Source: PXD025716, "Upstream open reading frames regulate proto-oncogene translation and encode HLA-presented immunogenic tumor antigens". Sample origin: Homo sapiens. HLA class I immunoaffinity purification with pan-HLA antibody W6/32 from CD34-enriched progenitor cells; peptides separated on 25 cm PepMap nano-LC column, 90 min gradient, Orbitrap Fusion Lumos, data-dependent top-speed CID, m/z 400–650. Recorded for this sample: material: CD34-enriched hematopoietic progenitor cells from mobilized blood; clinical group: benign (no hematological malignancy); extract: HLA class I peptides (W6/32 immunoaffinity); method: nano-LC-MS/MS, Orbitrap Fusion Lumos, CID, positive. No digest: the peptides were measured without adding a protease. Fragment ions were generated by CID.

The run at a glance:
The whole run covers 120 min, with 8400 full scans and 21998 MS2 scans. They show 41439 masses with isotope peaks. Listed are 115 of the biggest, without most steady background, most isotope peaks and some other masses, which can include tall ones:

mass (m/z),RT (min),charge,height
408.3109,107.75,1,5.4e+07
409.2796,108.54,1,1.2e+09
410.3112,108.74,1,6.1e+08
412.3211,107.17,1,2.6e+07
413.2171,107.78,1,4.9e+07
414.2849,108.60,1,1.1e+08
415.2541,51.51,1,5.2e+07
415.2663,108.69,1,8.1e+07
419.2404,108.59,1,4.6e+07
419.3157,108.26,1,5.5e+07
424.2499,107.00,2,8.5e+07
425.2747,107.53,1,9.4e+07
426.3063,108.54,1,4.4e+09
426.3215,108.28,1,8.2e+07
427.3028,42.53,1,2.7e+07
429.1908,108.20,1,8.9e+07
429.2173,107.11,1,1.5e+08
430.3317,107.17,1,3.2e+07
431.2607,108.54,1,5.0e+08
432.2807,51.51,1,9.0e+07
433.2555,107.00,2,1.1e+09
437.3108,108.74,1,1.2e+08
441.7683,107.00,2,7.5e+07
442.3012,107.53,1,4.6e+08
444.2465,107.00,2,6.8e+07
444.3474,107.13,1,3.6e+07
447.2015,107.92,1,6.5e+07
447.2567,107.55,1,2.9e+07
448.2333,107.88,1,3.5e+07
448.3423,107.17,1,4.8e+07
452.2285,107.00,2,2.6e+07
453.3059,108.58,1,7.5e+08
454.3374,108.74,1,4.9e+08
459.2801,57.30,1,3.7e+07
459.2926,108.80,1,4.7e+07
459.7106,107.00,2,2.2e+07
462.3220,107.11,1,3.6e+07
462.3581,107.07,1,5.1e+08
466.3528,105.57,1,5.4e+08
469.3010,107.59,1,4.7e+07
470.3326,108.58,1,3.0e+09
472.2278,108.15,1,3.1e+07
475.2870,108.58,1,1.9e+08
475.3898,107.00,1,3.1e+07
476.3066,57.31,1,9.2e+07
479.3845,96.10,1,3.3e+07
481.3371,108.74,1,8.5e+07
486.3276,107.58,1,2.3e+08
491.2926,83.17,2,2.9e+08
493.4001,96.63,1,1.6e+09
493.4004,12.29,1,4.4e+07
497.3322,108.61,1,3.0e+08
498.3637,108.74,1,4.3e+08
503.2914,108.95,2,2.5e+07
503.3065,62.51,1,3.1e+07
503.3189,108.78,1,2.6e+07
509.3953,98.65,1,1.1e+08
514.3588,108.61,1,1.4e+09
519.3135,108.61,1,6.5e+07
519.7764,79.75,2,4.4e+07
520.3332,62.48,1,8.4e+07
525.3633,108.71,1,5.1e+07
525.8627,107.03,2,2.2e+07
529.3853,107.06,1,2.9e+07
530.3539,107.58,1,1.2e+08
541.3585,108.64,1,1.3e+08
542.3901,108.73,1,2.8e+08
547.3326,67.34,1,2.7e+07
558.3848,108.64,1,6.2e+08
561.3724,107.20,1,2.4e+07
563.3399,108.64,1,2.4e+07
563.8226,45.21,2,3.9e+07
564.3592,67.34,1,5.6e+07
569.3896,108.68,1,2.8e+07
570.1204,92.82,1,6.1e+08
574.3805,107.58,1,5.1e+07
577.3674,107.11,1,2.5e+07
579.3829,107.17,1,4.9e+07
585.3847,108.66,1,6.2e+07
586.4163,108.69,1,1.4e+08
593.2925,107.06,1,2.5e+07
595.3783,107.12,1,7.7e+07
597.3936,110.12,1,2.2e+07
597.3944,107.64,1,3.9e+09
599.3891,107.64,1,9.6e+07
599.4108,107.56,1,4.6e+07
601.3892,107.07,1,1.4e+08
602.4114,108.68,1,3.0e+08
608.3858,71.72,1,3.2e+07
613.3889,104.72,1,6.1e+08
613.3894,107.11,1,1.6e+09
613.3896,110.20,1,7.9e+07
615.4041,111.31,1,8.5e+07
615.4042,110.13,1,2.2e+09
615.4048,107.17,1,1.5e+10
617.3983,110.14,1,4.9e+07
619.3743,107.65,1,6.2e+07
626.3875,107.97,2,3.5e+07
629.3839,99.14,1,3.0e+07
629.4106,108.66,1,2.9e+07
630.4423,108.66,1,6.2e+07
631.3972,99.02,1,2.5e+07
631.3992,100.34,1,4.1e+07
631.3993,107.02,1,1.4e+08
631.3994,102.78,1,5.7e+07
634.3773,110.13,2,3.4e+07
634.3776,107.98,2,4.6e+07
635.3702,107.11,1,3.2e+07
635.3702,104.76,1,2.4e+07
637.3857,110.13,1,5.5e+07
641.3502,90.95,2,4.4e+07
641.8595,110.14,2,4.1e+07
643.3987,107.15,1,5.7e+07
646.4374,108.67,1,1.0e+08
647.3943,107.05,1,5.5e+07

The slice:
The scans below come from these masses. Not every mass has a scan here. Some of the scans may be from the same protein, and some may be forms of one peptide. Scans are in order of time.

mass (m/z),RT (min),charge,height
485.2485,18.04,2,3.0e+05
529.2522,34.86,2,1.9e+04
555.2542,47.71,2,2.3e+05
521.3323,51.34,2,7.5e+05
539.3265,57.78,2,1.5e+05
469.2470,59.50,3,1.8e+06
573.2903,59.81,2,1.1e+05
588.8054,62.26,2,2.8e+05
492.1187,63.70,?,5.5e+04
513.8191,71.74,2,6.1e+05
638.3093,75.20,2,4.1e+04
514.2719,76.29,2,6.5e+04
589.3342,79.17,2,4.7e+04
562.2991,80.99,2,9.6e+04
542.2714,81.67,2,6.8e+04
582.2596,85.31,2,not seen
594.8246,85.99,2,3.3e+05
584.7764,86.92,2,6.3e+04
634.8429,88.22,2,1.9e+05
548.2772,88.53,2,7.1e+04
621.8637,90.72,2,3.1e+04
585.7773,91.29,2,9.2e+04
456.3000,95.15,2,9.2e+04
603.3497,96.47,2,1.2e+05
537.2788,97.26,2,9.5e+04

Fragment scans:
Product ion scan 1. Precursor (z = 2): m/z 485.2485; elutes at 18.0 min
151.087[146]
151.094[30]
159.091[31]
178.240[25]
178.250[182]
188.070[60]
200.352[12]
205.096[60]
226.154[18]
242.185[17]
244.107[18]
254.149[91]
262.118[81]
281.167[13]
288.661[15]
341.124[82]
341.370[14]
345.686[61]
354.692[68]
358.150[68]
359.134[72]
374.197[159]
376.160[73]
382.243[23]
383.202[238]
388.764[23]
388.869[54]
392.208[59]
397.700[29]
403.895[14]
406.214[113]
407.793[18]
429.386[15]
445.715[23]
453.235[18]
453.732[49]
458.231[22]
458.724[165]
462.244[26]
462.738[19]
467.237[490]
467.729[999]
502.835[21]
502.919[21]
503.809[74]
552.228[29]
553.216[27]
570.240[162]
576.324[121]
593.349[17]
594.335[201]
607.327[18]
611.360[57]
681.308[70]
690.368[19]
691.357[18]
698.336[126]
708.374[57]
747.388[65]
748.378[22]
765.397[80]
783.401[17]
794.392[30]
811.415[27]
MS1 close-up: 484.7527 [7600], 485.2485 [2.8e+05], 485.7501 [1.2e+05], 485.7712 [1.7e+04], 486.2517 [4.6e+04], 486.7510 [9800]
Potential peptides:
  GTLKGHNGW, probability 99%
From: Small ribosomal subunit protein RACK1 (RACK1, P63244)
Explained peaks:
y1 +W	205.10
y2 +G	262.12
y3 +N	376.16
y5 +GH	570.24
y6 +K	698.34
y7 +L	811.42
y7++	406.21
b6	594.34
b7 +N	708.37
b7++	354.69
b8 +G	765.40
b8++	383.20
y2-H2O	244.11
y3-H2O	358.15
y3-NH3	359.13
y5-NH3	553.22
y6-NH3	681.31
y7-NH3	794.39
y7-NH3++	397.70
b3-H2O	254.15
b4-H2O	382.24
b6-H2O	576.32
b7-H2O	690.37
b7-H2O++	345.69
b8-H2O	747.39
b8-NH3	748.38
b8-H2O++	374.20
int LK	242.19
imm(W)	159.09

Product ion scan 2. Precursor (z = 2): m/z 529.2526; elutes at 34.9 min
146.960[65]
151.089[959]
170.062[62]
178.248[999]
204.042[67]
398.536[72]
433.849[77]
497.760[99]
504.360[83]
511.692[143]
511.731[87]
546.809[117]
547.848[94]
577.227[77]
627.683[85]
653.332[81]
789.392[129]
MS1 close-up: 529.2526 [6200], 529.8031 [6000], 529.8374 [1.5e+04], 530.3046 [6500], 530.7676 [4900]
Potential peptides:
  SSVMDRLSY, probability 90%
From: Dual E2 ubiquitin-conjugating enzyme/E3 ubiquitin-protein ligase BIRC6 (BIRC6, Q9NR09)
Explained peaks:
y5	653.33
b7	789.39

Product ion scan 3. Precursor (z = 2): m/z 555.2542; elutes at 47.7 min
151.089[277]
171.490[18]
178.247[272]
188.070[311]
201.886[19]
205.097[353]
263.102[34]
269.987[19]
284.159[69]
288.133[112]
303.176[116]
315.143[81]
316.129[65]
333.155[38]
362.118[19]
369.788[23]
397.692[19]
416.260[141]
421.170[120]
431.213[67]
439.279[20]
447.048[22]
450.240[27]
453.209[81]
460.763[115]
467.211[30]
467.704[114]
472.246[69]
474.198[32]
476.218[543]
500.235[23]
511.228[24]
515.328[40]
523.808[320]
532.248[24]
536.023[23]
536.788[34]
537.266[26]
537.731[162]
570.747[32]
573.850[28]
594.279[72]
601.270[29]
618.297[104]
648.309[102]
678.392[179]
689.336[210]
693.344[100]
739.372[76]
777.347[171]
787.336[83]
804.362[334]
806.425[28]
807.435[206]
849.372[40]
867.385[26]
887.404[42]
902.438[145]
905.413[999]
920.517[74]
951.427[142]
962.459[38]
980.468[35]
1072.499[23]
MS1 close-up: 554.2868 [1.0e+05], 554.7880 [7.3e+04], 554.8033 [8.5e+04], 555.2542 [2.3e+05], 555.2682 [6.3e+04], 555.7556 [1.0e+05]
Potential peptides:
  ASFDAREQW, probability 99%
From: Cathepsin B (CTSB, P07858)
Explained peaks:
y1 +W	205.10
y2 +Q	333.16
y4 +RE	618.30
y5 +A	689.34
y6 +D	804.36
y7 +F	951.43
y7++	476.22
b4	421.17
b6 +AR	648.31
b7 +E	777.35
b8 +Q	905.41
b8++	453.21
y2-H2O	315.14
y2-NH3	316.13
y4-NH3	601.27
y6-NH3	787.34
y7-H2O++	467.21
y7-NH3++	467.70
b3-H2O	288.13
b5-H2O	474.20
b8-H2O	887.40
int FD	263.10

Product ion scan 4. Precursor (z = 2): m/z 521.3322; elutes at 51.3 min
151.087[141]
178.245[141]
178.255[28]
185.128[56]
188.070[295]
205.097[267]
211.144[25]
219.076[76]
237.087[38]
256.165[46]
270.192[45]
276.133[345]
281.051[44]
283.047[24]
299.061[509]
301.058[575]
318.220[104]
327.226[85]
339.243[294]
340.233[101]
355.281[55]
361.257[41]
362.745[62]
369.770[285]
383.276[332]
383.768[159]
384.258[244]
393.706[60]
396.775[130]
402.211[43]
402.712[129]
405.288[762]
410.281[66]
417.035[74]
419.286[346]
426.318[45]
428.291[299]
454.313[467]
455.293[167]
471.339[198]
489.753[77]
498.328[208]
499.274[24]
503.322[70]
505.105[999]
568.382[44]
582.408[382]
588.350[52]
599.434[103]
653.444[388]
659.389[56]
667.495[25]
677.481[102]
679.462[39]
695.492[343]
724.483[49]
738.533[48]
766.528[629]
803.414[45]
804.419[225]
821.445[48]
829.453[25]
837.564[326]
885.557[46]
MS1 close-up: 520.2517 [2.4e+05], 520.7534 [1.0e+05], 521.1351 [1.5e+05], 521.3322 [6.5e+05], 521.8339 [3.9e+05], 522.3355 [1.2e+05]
Potential peptides:
  RIIAKLAAW, probability 99%
From: V-type proton ATPase subunit H (ATP6V1H, Q9UI12)
Explained peaks:
y1 +W	205.10
y2 +A	276.13
y5 +KLA	588.35
y6 +A	659.39
y8 +II	885.56
b2 +RI	270.19
b3 +I	383.28
b4 +A	454.31
b5 +K	582.41
b6 +L	695.49
b7 +A	766.53
b7++	383.77
b8 +A	837.56
b8++	419.29
b6-H2O	677.48
b6-H2O++	339.24
b8-H2O++	410.28
a3	355.28
a4	426.32
a6	667.50
a7	738.53
int LAA	256.17
int AKLA	384.26

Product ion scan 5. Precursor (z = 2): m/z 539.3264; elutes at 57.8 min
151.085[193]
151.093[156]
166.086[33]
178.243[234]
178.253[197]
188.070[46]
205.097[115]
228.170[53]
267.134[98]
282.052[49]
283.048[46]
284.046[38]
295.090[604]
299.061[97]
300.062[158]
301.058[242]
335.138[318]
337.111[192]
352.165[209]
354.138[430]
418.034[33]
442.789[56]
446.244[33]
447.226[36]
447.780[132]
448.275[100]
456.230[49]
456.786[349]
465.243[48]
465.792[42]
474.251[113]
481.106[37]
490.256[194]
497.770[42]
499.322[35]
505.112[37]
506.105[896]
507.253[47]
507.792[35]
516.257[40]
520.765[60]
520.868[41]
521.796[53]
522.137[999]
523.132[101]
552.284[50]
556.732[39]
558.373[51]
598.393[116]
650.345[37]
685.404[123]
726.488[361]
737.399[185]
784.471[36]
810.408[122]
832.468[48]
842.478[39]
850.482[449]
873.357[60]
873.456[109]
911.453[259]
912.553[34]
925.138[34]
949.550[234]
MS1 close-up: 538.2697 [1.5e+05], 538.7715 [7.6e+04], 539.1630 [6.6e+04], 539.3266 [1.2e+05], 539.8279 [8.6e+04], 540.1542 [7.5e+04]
Potential peptides:
  KVLGTVKWF, probability 99%
From: Y-box-binding protein 1 (YBX1, P67809) (or a close relative)
Explained peaks:
y1 +F	166.09
y2 +W	352.17
y6	737.40
y7 +L	850.48
y8 +V	949.55
b2 +KV	228.17
b5 +LGT	499.32
b6 +V	598.39
b7 +K	726.49
b8++ +W	456.79
y7-H2O	832.47
b8-H2O++	447.78
b8-NH3++	448.28

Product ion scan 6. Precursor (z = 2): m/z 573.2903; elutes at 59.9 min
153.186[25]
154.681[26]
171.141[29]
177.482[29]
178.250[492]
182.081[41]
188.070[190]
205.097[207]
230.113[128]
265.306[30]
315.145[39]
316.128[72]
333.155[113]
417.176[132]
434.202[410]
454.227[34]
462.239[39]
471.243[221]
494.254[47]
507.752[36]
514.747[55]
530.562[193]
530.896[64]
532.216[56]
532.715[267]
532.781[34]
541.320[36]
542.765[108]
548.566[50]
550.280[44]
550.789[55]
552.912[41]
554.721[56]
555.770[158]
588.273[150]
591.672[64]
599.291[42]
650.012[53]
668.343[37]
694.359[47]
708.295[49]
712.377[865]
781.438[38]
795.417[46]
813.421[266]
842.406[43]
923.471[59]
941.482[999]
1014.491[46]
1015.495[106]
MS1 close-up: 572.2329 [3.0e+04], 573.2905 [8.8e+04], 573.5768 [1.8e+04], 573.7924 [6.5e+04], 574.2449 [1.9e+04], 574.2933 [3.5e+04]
Potential peptides:
  VTNHFITQW, probability 99%
From: Importin-7 (IPO7, O95373)
Explained peaks:
y1 +W	205.10
y2 +Q	333.16
y3 +T	434.20
y5 +FI	694.36
b5	599.29
b6 +I	712.38
b7 +T	813.42
b8 +Q	941.48
b8++	471.24
y2-H2O	315.15
y2-NH3	316.13
y3-NH3	417.18
y8-H2O++	514.75
b7-H2O	795.42
b8-H2O	923.47
b8-H2O++	462.24
int TQ	230.11

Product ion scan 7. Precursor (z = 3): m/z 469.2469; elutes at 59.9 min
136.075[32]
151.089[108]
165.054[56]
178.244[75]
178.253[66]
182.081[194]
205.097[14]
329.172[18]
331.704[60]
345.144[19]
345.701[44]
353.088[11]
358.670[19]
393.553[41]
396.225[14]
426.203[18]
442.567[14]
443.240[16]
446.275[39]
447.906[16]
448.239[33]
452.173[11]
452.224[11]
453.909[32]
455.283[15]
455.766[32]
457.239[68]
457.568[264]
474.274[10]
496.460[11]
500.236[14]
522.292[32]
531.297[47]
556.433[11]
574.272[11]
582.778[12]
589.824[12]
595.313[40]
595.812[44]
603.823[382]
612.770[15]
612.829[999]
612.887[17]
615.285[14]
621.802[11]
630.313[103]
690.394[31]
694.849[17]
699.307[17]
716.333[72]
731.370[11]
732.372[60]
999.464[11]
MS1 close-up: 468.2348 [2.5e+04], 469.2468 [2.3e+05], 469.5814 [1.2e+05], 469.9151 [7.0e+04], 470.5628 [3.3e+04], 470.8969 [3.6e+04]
Potential peptides:
  KLFGPFTRNYY, probability 99%
From: Cytochrome b-245 light chain (CYBA, P13498)
Explained peaks:
y1 +Y	182.08
y2 +Y	345.14
y4 +RN	615.29
y5 +T	716.33
y5++	358.67
y9++	582.78
b4	446.28
b6 +PF	690.39
b6++	345.70
b7++ +T	396.23
b8++ +R	474.27
b9++ +N	531.30
b10++ +Y	612.83
y5-NH3	699.31
y8-H2O	999.46
y8-H2O++	500.24
y10-H2O++	630.31
b9-H2O++	522.29
b10-H2O++	603.82
int FG	205.10
imm(Y)	136.08

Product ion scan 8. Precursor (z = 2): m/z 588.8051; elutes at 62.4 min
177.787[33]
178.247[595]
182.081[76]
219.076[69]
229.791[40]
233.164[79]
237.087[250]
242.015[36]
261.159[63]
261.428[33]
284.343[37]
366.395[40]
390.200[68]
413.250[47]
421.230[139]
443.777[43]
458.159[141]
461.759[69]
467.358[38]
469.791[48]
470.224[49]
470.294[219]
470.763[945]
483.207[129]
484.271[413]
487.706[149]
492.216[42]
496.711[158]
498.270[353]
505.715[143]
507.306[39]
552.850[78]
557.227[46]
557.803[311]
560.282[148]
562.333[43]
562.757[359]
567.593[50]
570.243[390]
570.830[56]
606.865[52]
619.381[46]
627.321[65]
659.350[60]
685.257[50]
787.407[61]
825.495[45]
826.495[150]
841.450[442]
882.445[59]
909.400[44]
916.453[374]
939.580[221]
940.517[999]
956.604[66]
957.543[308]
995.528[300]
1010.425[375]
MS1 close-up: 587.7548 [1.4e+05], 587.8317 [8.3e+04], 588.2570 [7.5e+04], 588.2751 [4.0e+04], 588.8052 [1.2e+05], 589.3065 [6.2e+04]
Potential peptides:
  FLEQVHQLY, probability 99%
From: Signal transducer and activator of transcription 1-alpha/beta (STAT1, P42224)
Explained peaks:
y1 +Y	182.08
y4 +HQL	560.28
y5 +V	659.35
y6 +Q	787.41
y7 +E	916.45
b2 +FL	261.16
b3 +E	390.20
b7	882.45
b8 +L	995.53
b8++	498.27
a2	233.16

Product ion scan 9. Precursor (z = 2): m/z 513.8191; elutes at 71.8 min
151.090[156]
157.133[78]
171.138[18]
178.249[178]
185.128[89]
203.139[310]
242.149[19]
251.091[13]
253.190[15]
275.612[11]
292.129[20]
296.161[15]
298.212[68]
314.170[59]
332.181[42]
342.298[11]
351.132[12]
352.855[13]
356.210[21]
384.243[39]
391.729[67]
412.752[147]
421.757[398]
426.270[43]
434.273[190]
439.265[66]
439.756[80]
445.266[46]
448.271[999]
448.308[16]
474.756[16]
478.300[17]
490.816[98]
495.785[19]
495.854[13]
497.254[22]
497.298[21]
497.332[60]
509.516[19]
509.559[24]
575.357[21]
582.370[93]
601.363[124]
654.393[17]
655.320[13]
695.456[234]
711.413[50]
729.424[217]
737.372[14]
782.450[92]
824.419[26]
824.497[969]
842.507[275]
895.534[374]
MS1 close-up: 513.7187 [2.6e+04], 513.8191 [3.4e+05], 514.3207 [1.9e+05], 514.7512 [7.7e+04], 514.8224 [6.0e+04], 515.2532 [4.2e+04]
Potential peptides:
  ALLQRLEAL, probability 99%
From: GSK3B-interacting protein (GSKIP, Q9P0R6)
Explained peaks:
y2 +AL	203.14
y3 +E	332.18
y4 +L	445.27
y5 +R	601.36
y6 +Q	729.42
y7 +L	842.51
y7++	421.76
y8++ +L	478.30
b2 +AL	185.13
b3 +L	298.21
b4 +Q	426.27
b5 +R	582.37
b6 +L	695.46
b7 +E	824.50
b7++	412.75
b8 +A	895.53
b8++	448.27
y3-H2O	314.17
y6-H2O	711.41
y6-H2O++	356.21
b8-H2O++	439.27
b8-NH3++	439.76
a2	157.13
int LQ	242.15

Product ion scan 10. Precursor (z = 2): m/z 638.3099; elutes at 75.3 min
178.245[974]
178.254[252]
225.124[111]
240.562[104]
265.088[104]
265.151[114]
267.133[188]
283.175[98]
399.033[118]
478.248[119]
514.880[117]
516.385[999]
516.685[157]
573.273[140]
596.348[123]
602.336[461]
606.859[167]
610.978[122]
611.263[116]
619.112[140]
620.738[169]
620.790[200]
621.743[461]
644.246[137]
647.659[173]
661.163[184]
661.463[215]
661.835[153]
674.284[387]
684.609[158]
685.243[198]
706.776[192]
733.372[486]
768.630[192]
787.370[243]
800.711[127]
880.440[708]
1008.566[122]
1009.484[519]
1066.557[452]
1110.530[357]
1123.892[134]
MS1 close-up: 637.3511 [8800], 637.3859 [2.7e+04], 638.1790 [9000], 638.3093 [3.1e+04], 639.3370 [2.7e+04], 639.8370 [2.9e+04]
Potential peptides:
  KMTQIMFETF, probability 99%
From: Actin, cytoplasmic 1 (ACTB, P60709) (or a close relative)
Explained peaks:
y2 +TF	267.13
y5 +MFE	674.28
y6 +I	787.37
b5	602.34
b6 +M	733.37
b7 +F	880.44
b8 +E	1009.48
b9 +T	1110.53

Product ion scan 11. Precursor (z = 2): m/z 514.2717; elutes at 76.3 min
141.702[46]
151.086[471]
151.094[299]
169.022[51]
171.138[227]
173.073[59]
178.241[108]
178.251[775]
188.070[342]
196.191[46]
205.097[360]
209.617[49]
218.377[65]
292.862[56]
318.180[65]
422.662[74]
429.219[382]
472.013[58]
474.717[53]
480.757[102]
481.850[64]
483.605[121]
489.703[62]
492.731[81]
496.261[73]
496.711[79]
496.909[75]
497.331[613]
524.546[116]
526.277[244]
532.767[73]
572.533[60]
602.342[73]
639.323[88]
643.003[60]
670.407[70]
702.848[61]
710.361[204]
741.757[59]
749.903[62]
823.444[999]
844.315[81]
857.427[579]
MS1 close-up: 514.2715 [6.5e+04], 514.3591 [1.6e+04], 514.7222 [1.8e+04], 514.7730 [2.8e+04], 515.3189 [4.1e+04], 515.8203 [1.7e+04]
Potential peptides:
  GLFAHPSLW, probability 99%
From: Nuclear pore complex protein Nup85 (NUP85, Q9BW27)
Explained peaks:
y1 +W	205.10
y5	639.32
y7 +FA	857.43
y7++	429.22
b3 +GLF	318.18
b5 +AH	526.28
b7 +PS	710.36
b8 +L	823.44

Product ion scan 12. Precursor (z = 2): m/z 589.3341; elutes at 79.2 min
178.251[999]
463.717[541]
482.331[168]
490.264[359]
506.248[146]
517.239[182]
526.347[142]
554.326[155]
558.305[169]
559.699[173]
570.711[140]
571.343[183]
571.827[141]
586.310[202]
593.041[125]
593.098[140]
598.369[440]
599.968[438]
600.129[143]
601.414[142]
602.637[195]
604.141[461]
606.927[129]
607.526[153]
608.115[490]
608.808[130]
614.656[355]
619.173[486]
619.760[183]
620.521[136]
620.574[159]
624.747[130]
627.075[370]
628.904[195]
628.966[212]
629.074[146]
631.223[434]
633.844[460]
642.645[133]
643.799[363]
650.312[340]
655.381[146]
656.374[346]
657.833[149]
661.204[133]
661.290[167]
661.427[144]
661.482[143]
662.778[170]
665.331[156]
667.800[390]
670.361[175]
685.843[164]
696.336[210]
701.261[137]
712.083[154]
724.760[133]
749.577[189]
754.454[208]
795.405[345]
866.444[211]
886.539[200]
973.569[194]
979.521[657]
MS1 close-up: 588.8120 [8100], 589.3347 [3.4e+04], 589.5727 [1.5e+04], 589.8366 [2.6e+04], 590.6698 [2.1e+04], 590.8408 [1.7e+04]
Potential peptides:
  VVLAVKEFSW, probability 90%
From: Protein ELYS (AHCTF1, Q8WYP5)
Explained peaks:
y5	696.34
y6 +V	795.41
y7 +A	866.44
y8 +L	979.52
y8++	490.26
b5	482.33
b8 +KEF	886.54
b9 +S	973.57

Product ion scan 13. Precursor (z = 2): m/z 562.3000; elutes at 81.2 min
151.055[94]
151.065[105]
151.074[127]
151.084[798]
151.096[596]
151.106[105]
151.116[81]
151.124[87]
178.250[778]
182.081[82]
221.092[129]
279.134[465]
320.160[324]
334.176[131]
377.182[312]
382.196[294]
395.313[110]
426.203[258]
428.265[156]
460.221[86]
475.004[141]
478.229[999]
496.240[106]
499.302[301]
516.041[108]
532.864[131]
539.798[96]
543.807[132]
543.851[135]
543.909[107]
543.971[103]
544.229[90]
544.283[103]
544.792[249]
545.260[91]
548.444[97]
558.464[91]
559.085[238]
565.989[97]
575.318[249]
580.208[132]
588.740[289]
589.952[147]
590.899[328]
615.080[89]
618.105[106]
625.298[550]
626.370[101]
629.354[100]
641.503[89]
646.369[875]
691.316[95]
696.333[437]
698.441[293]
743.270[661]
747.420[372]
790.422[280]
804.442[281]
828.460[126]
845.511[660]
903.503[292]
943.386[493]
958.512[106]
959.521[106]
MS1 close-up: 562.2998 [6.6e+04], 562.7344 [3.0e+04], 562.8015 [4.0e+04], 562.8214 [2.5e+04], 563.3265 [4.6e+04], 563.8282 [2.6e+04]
Potential peptides:
  KLWAFTGPGF, probability 99%
From: Natural resistance-associated macrophage protein 1 (SLC11A1, P49279) (or a close relative)
Explained peaks:
y3 +PGF	320.16
y4 +G	377.18
y5 +T	478.23
y6 +F	625.30
y7 +A	696.33
b3 +KLW	428.27
b4 +A	499.30
b5 +F	646.37
b6 +T	747.42
b7 +G	804.44
b9 +PG	958.51
y5-H2O	460.22
b9 13C	959.52

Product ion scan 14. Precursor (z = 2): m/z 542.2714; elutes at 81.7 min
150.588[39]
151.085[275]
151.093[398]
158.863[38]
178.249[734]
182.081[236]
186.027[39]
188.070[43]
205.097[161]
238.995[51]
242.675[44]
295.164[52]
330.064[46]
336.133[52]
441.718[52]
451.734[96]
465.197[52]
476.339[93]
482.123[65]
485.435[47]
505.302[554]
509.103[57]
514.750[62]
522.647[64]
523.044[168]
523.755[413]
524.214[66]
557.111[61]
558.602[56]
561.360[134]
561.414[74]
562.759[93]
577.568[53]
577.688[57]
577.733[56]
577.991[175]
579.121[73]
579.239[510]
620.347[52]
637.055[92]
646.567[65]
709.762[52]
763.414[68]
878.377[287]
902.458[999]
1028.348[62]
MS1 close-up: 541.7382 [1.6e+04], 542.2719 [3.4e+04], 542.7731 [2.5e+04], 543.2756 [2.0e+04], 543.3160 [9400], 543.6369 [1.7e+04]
Potential peptides:
  STEFNPLIY, probability 99%
From: MAP kinase-activating death domain protein (MADD, Q8WXG6)
Explained peaks:
y1 +Y	182.08
y2 +I	295.16
y4 +PL	505.30
b4	465.20
b5 +N	579.24
b8 +PLI	902.46

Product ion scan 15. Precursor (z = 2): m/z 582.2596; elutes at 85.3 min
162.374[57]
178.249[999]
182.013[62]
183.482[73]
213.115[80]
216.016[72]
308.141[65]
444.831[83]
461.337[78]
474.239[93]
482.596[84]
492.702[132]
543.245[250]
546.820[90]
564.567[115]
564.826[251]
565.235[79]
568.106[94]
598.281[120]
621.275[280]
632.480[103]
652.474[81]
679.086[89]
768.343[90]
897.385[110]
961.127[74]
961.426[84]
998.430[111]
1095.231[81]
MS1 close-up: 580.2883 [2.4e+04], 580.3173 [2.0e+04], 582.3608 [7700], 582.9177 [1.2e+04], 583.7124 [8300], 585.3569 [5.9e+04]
Against scan 10, this peptide measures about 112.10 Da lighter. Shifted by that mass: scan 10's b6 to 621.28 (b5 here), b7 to 768.34 (b6 here), b8 to 897.39 (b7 here), b9 to 998.43 (b8 here).
Potential peptides:
  MTQIM[Oxidation]FETF, probability 95%
From: Actin, cytoplasmic 1 (ACTB, P60709) (or a close relative)
Explained peaks:
y4	543.25
b4	474.24
b5 +M[Oxidation]	621.28
b6 +F	768.34
b7 +E	897.39
b8 +T	998.43

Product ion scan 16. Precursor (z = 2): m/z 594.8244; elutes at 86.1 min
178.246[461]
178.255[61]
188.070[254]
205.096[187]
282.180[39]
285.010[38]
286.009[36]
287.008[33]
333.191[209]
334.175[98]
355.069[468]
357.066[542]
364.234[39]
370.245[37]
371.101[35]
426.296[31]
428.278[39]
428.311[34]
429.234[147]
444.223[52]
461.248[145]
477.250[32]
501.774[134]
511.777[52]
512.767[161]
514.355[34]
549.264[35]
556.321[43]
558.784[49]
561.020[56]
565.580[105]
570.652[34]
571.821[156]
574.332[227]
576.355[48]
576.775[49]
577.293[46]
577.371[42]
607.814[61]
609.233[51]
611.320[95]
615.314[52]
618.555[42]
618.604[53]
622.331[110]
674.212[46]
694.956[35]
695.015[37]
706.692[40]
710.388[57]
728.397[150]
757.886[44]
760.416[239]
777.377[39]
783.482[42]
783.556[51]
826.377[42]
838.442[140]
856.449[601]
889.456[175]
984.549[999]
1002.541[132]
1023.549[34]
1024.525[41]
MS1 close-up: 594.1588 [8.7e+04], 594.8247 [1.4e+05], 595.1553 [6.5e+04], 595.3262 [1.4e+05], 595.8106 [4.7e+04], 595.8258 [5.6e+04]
Potential peptides:
  VSLEWLQKW, probability 99%
From: Ubiquitin carboxyl-terminal hydrolase 48 (USP48, Q86UV5)
Explained peaks:
y1 +W	205.10
y2 +K	333.19
y3 +Q	461.25
y4 +L	574.33
y5 +W	760.42
y6 +E	889.46
y7 +L	1002.54
y7++	501.77
b4	429.23
b5 +W	615.31
b6 +L	728.40
b7 +Q	856.45
b8 +K	984.55
y3-NH3	444.22
y4-H2O	556.32
b3-H2O	282.18
b6-H2O	710.39
b7-H2O	838.44
int LQK	370.25

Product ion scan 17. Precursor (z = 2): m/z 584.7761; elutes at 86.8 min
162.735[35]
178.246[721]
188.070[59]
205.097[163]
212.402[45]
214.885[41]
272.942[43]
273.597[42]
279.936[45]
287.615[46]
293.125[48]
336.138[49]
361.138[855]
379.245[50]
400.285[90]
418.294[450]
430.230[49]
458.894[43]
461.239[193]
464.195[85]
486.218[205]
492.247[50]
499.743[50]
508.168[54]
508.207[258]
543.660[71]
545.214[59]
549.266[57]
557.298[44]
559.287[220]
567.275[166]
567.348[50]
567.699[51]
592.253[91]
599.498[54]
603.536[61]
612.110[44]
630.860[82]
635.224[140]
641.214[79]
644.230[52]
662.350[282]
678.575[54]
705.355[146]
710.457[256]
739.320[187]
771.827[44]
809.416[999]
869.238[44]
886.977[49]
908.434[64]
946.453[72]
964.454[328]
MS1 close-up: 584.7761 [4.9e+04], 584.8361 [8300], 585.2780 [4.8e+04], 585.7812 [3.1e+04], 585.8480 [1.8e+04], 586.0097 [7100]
Potential peptides:
  ASLGTFQQMW, probability 99%
From: Actin-like protein 6A (ACTL6A, O96019) (or a close relative)
Explained peaks:
y1 +W	205.10
y2 +M	336.14
y3 +Q	464.20
y4 +Q	592.25
y5 +F	739.32
b5	430.23
b7 +FQ	705.36
b9 +QM	964.45
b6-H2O	559.29

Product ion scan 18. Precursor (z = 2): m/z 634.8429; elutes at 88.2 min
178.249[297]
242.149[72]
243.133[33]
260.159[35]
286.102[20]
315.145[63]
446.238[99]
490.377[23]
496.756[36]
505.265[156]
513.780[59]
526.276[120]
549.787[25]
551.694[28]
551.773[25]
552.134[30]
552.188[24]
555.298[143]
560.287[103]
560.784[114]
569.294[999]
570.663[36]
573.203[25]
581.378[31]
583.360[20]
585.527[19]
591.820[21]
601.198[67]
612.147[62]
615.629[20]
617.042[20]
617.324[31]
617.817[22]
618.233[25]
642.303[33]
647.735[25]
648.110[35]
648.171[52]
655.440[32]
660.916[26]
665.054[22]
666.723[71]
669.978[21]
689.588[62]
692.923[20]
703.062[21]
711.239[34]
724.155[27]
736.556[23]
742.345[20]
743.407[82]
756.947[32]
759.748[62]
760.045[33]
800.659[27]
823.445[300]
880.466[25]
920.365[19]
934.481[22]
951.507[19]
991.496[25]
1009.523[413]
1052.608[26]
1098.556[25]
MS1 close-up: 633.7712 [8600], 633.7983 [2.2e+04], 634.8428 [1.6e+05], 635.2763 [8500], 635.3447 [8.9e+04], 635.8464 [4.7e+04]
Against scan 11, this peptide measures about 241.14 Da heavier. The peaks in common include scan 11's b5 and b8. Shifted by that mass, divided by the ion's charge: that scan's y1 to 446.24 (y3 here), y5 to 880.47 (y7 here), y7++ to 549.79 (y9++ here).
Potential peptides:
  GLFAHPSLWQL, probability 99%
From: Nuclear pore complex protein Nup85 (NUP85, Q9BW27)
Explained peaks:
y2 +QL	260.16
y3 +W	446.24
y6 +PSL	743.41
y7 +H	880.47
y8 +A	951.51
y9++ +F	549.79
b5	526.28
b8 +PSL	823.45
b9 +W	1009.52
b9++	505.27
b10++ +Q	569.29
y2-H2O	242.15
y2-NH3	243.13
y8-NH3	934.48
b10-H2O++	560.29
b10-NH3++	560.78
int WQ	315.15

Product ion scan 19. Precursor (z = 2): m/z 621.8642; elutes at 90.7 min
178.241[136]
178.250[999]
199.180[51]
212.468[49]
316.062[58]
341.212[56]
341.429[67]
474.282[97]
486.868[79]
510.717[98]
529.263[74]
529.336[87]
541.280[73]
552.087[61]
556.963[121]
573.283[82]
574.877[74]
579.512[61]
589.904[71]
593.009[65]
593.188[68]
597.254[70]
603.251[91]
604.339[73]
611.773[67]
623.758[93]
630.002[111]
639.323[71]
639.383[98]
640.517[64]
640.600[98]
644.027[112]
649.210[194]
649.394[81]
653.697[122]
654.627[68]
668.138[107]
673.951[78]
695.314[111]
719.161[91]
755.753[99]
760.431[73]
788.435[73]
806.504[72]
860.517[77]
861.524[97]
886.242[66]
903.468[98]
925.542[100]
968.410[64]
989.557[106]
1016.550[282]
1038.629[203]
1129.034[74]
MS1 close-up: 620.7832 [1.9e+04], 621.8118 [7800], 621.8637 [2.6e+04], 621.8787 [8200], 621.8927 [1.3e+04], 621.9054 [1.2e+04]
Potential peptides:
  LLLDSNIRLW, probability 99%
From: ER membrane protein complex subunit 3 (EMC3, Q9P0I2)
Explained peaks:
y3 +RLW	474.28
y6 +SNI	788.44
y7 +D	903.47
y8 +L	1016.55
b8	925.54
b9 +L	1038.63
a2	199.18

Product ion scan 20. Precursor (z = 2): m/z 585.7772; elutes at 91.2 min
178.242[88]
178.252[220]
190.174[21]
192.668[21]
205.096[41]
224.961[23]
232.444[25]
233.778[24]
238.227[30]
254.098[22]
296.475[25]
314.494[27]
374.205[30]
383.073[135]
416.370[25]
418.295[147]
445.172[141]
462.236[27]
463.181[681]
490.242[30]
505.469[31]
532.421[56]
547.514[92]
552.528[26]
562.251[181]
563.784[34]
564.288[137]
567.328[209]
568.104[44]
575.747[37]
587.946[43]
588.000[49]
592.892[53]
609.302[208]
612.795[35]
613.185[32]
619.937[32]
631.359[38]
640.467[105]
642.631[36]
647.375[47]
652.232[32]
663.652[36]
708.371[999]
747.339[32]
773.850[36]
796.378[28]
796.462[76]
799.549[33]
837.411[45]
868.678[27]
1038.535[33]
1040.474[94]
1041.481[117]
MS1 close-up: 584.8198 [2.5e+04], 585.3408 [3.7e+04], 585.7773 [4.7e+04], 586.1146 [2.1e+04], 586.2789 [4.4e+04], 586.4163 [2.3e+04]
Potential peptides:
  VSQFFVEEW, probability 99%
From: Ubiquitin carboxyl-terminal hydrolase 48 (USP48, Q86UV5)
Explained peaks:
y1 +W	205.10
y3 +EE	463.18
y4 +V	562.25
b4	462.24
b5 +F	609.30
b6 +V	708.37
b7 +E	837.41
y3-H2O	445.17

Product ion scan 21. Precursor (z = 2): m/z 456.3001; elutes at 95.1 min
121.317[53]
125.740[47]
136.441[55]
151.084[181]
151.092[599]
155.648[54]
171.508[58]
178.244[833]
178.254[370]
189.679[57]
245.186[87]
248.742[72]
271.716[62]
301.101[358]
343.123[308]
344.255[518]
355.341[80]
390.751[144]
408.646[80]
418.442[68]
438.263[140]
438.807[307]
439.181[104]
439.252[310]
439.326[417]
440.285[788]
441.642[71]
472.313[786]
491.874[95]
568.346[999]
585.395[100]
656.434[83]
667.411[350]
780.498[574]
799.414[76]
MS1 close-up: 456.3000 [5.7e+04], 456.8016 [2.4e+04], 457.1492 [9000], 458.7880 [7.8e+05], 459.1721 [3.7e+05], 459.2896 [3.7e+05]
Potential peptides:
  AAIALQVLI, probability 85%
  AVVGLGAVIL, probability 10%
  AGVVAGIVLI, probability 5%
More than one peptide fits the precursor and some of the fragments.
From: Importin-7 (IPO7, O95373)
Explained peaks, taking the likeliest candidate:
y2 +LI	245.19
y3 +V	344.26
y4 +Q	472.31
y5 +L	585.40
y6 +A	656.43
b5	440.29
b6 +Q	568.35
b7 +V	667.41
b8 +L	780.50

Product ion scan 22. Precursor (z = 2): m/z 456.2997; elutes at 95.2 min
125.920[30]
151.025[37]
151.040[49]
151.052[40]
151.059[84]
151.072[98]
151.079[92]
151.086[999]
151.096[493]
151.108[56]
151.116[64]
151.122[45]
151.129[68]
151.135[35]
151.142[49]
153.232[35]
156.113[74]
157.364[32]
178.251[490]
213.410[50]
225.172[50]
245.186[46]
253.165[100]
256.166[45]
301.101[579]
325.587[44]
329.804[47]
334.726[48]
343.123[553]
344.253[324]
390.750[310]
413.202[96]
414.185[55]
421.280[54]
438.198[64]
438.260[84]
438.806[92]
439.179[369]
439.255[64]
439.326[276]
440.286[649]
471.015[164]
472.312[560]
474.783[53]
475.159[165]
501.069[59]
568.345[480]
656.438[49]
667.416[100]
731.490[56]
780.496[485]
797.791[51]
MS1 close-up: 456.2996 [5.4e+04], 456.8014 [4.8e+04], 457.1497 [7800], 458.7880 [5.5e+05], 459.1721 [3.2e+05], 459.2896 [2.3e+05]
The same precursor as scan 21 and at about the same time. Recurring here: that scan's b5, b6, b7, b8, y2, y3, y4 and y6.
Potential peptides:
  AAIALQVLI, probability 98%
From: Importin-7 (IPO7, O95373)
Explained peaks:
y2 +LI	245.19
y3 +V	344.25
y4 +Q	472.31
y6 +AL	656.44
b3 +AAI	256.17
b5 +AL	440.29
b6 +Q	568.35
b7 +V	667.42
b8 +L	780.50

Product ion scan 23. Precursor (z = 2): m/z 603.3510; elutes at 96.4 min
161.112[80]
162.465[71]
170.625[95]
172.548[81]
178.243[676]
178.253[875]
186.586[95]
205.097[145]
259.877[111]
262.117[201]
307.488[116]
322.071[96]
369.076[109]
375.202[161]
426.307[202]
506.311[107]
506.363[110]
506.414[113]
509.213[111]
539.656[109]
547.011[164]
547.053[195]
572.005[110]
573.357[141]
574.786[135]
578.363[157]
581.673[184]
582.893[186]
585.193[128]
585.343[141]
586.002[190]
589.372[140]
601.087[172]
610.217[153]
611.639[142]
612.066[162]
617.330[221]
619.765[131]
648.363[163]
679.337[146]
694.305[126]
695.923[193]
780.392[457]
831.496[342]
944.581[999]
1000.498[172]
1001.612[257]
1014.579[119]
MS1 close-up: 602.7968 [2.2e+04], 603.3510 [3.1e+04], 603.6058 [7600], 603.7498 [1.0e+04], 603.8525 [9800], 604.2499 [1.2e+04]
Potential peptides:
  KALIYEIIGW, probability 99%
From: Intraflagellar transport protein 70B (IFT70B, Q8N4P2) (or a close relative)
Explained peaks:
y1 +W	205.10
y2 +G	262.12
y3 +I	375.20
y5 +EI	617.33
y6 +Y	780.39
b4	426.31
b5 +Y	589.37
b7 +EI	831.50
b8 +I	944.58

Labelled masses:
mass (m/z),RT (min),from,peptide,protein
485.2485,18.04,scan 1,GTLKGHNGW,RACK1
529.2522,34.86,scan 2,SSVMDRLSY,BIRC6
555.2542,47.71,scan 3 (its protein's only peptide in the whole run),ASFDAREQW,CTSB (rests on one peptide)
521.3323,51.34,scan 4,RIIAKLAAW,ATP6V1H
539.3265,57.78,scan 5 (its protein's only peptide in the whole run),KVLGTVKWF,YBX1 (or a close relative) (rests on one peptide)
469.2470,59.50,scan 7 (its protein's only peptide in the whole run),KLFGPFTRNYY,CYBA (rests on one peptide)
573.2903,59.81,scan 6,VTNHFITQW,IPO7
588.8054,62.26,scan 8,FLEQVHQLY,STAT1
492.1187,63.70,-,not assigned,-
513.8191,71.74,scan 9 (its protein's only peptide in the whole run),ALLQRLEAL,GSKIP (rests on one peptide)
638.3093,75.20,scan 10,KMTQIMFETF,ACTB (or a close relative)
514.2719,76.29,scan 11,GLFAHPSLW,NUP85
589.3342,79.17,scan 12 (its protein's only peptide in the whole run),VVLAVKEFSW,AHCTF1 (rests on one peptide)
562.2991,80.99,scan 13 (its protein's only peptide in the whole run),KLWAFTGPGF,SLC11A1 (or a close relative) (rests on one peptide)
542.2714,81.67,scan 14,STEFNPLIY,MADD
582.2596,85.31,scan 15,MTQIM[Oxidation]FETF,ACTB (or a close relative)
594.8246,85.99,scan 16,VSLEWLQKW,USP48
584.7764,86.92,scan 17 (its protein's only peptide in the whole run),ASLGTFQQMW,ACTL6A (or a close relative) (rests on one peptide)
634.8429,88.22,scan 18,GLFAHPSLWQL,NUP85
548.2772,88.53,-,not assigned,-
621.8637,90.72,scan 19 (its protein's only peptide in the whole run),LLLDSNIRLW,EMC3 (rests on one peptide)
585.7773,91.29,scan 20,VSQFFVEEW,USP48
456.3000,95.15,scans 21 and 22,AAIALQVLI,IPO7
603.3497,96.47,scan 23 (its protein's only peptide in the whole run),KALIYEIIGW,IFT70B (or a close relative) (rests on one peptide)
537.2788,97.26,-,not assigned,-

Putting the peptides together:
- Scans 6, 21 and 22: 2 peptides of Importin-7 (IPO7, O95373). These scans cover residues 517-525 and 813-821 of its 1038 residues.
- Scans 10 and 15: 2 peptides of Actin, cytoplasmic 1 (ACTB, P60709). These scans cover residues 118-127 of its 375 residues. Each could also come from a close relative.
- Scans 11 and 18: 2 peptides of Nuclear pore complex protein Nup85 (NUP85, Q9BW27). These scans cover residues 409-419 of its 656 residues.
- Scans 16 and 20: 2 peptides of Ubiquitin carboxyl-terminal hydrolase 48 (USP48, Q86UV5). These scans cover residues 489-497 and 745-753 of its 1035 residues.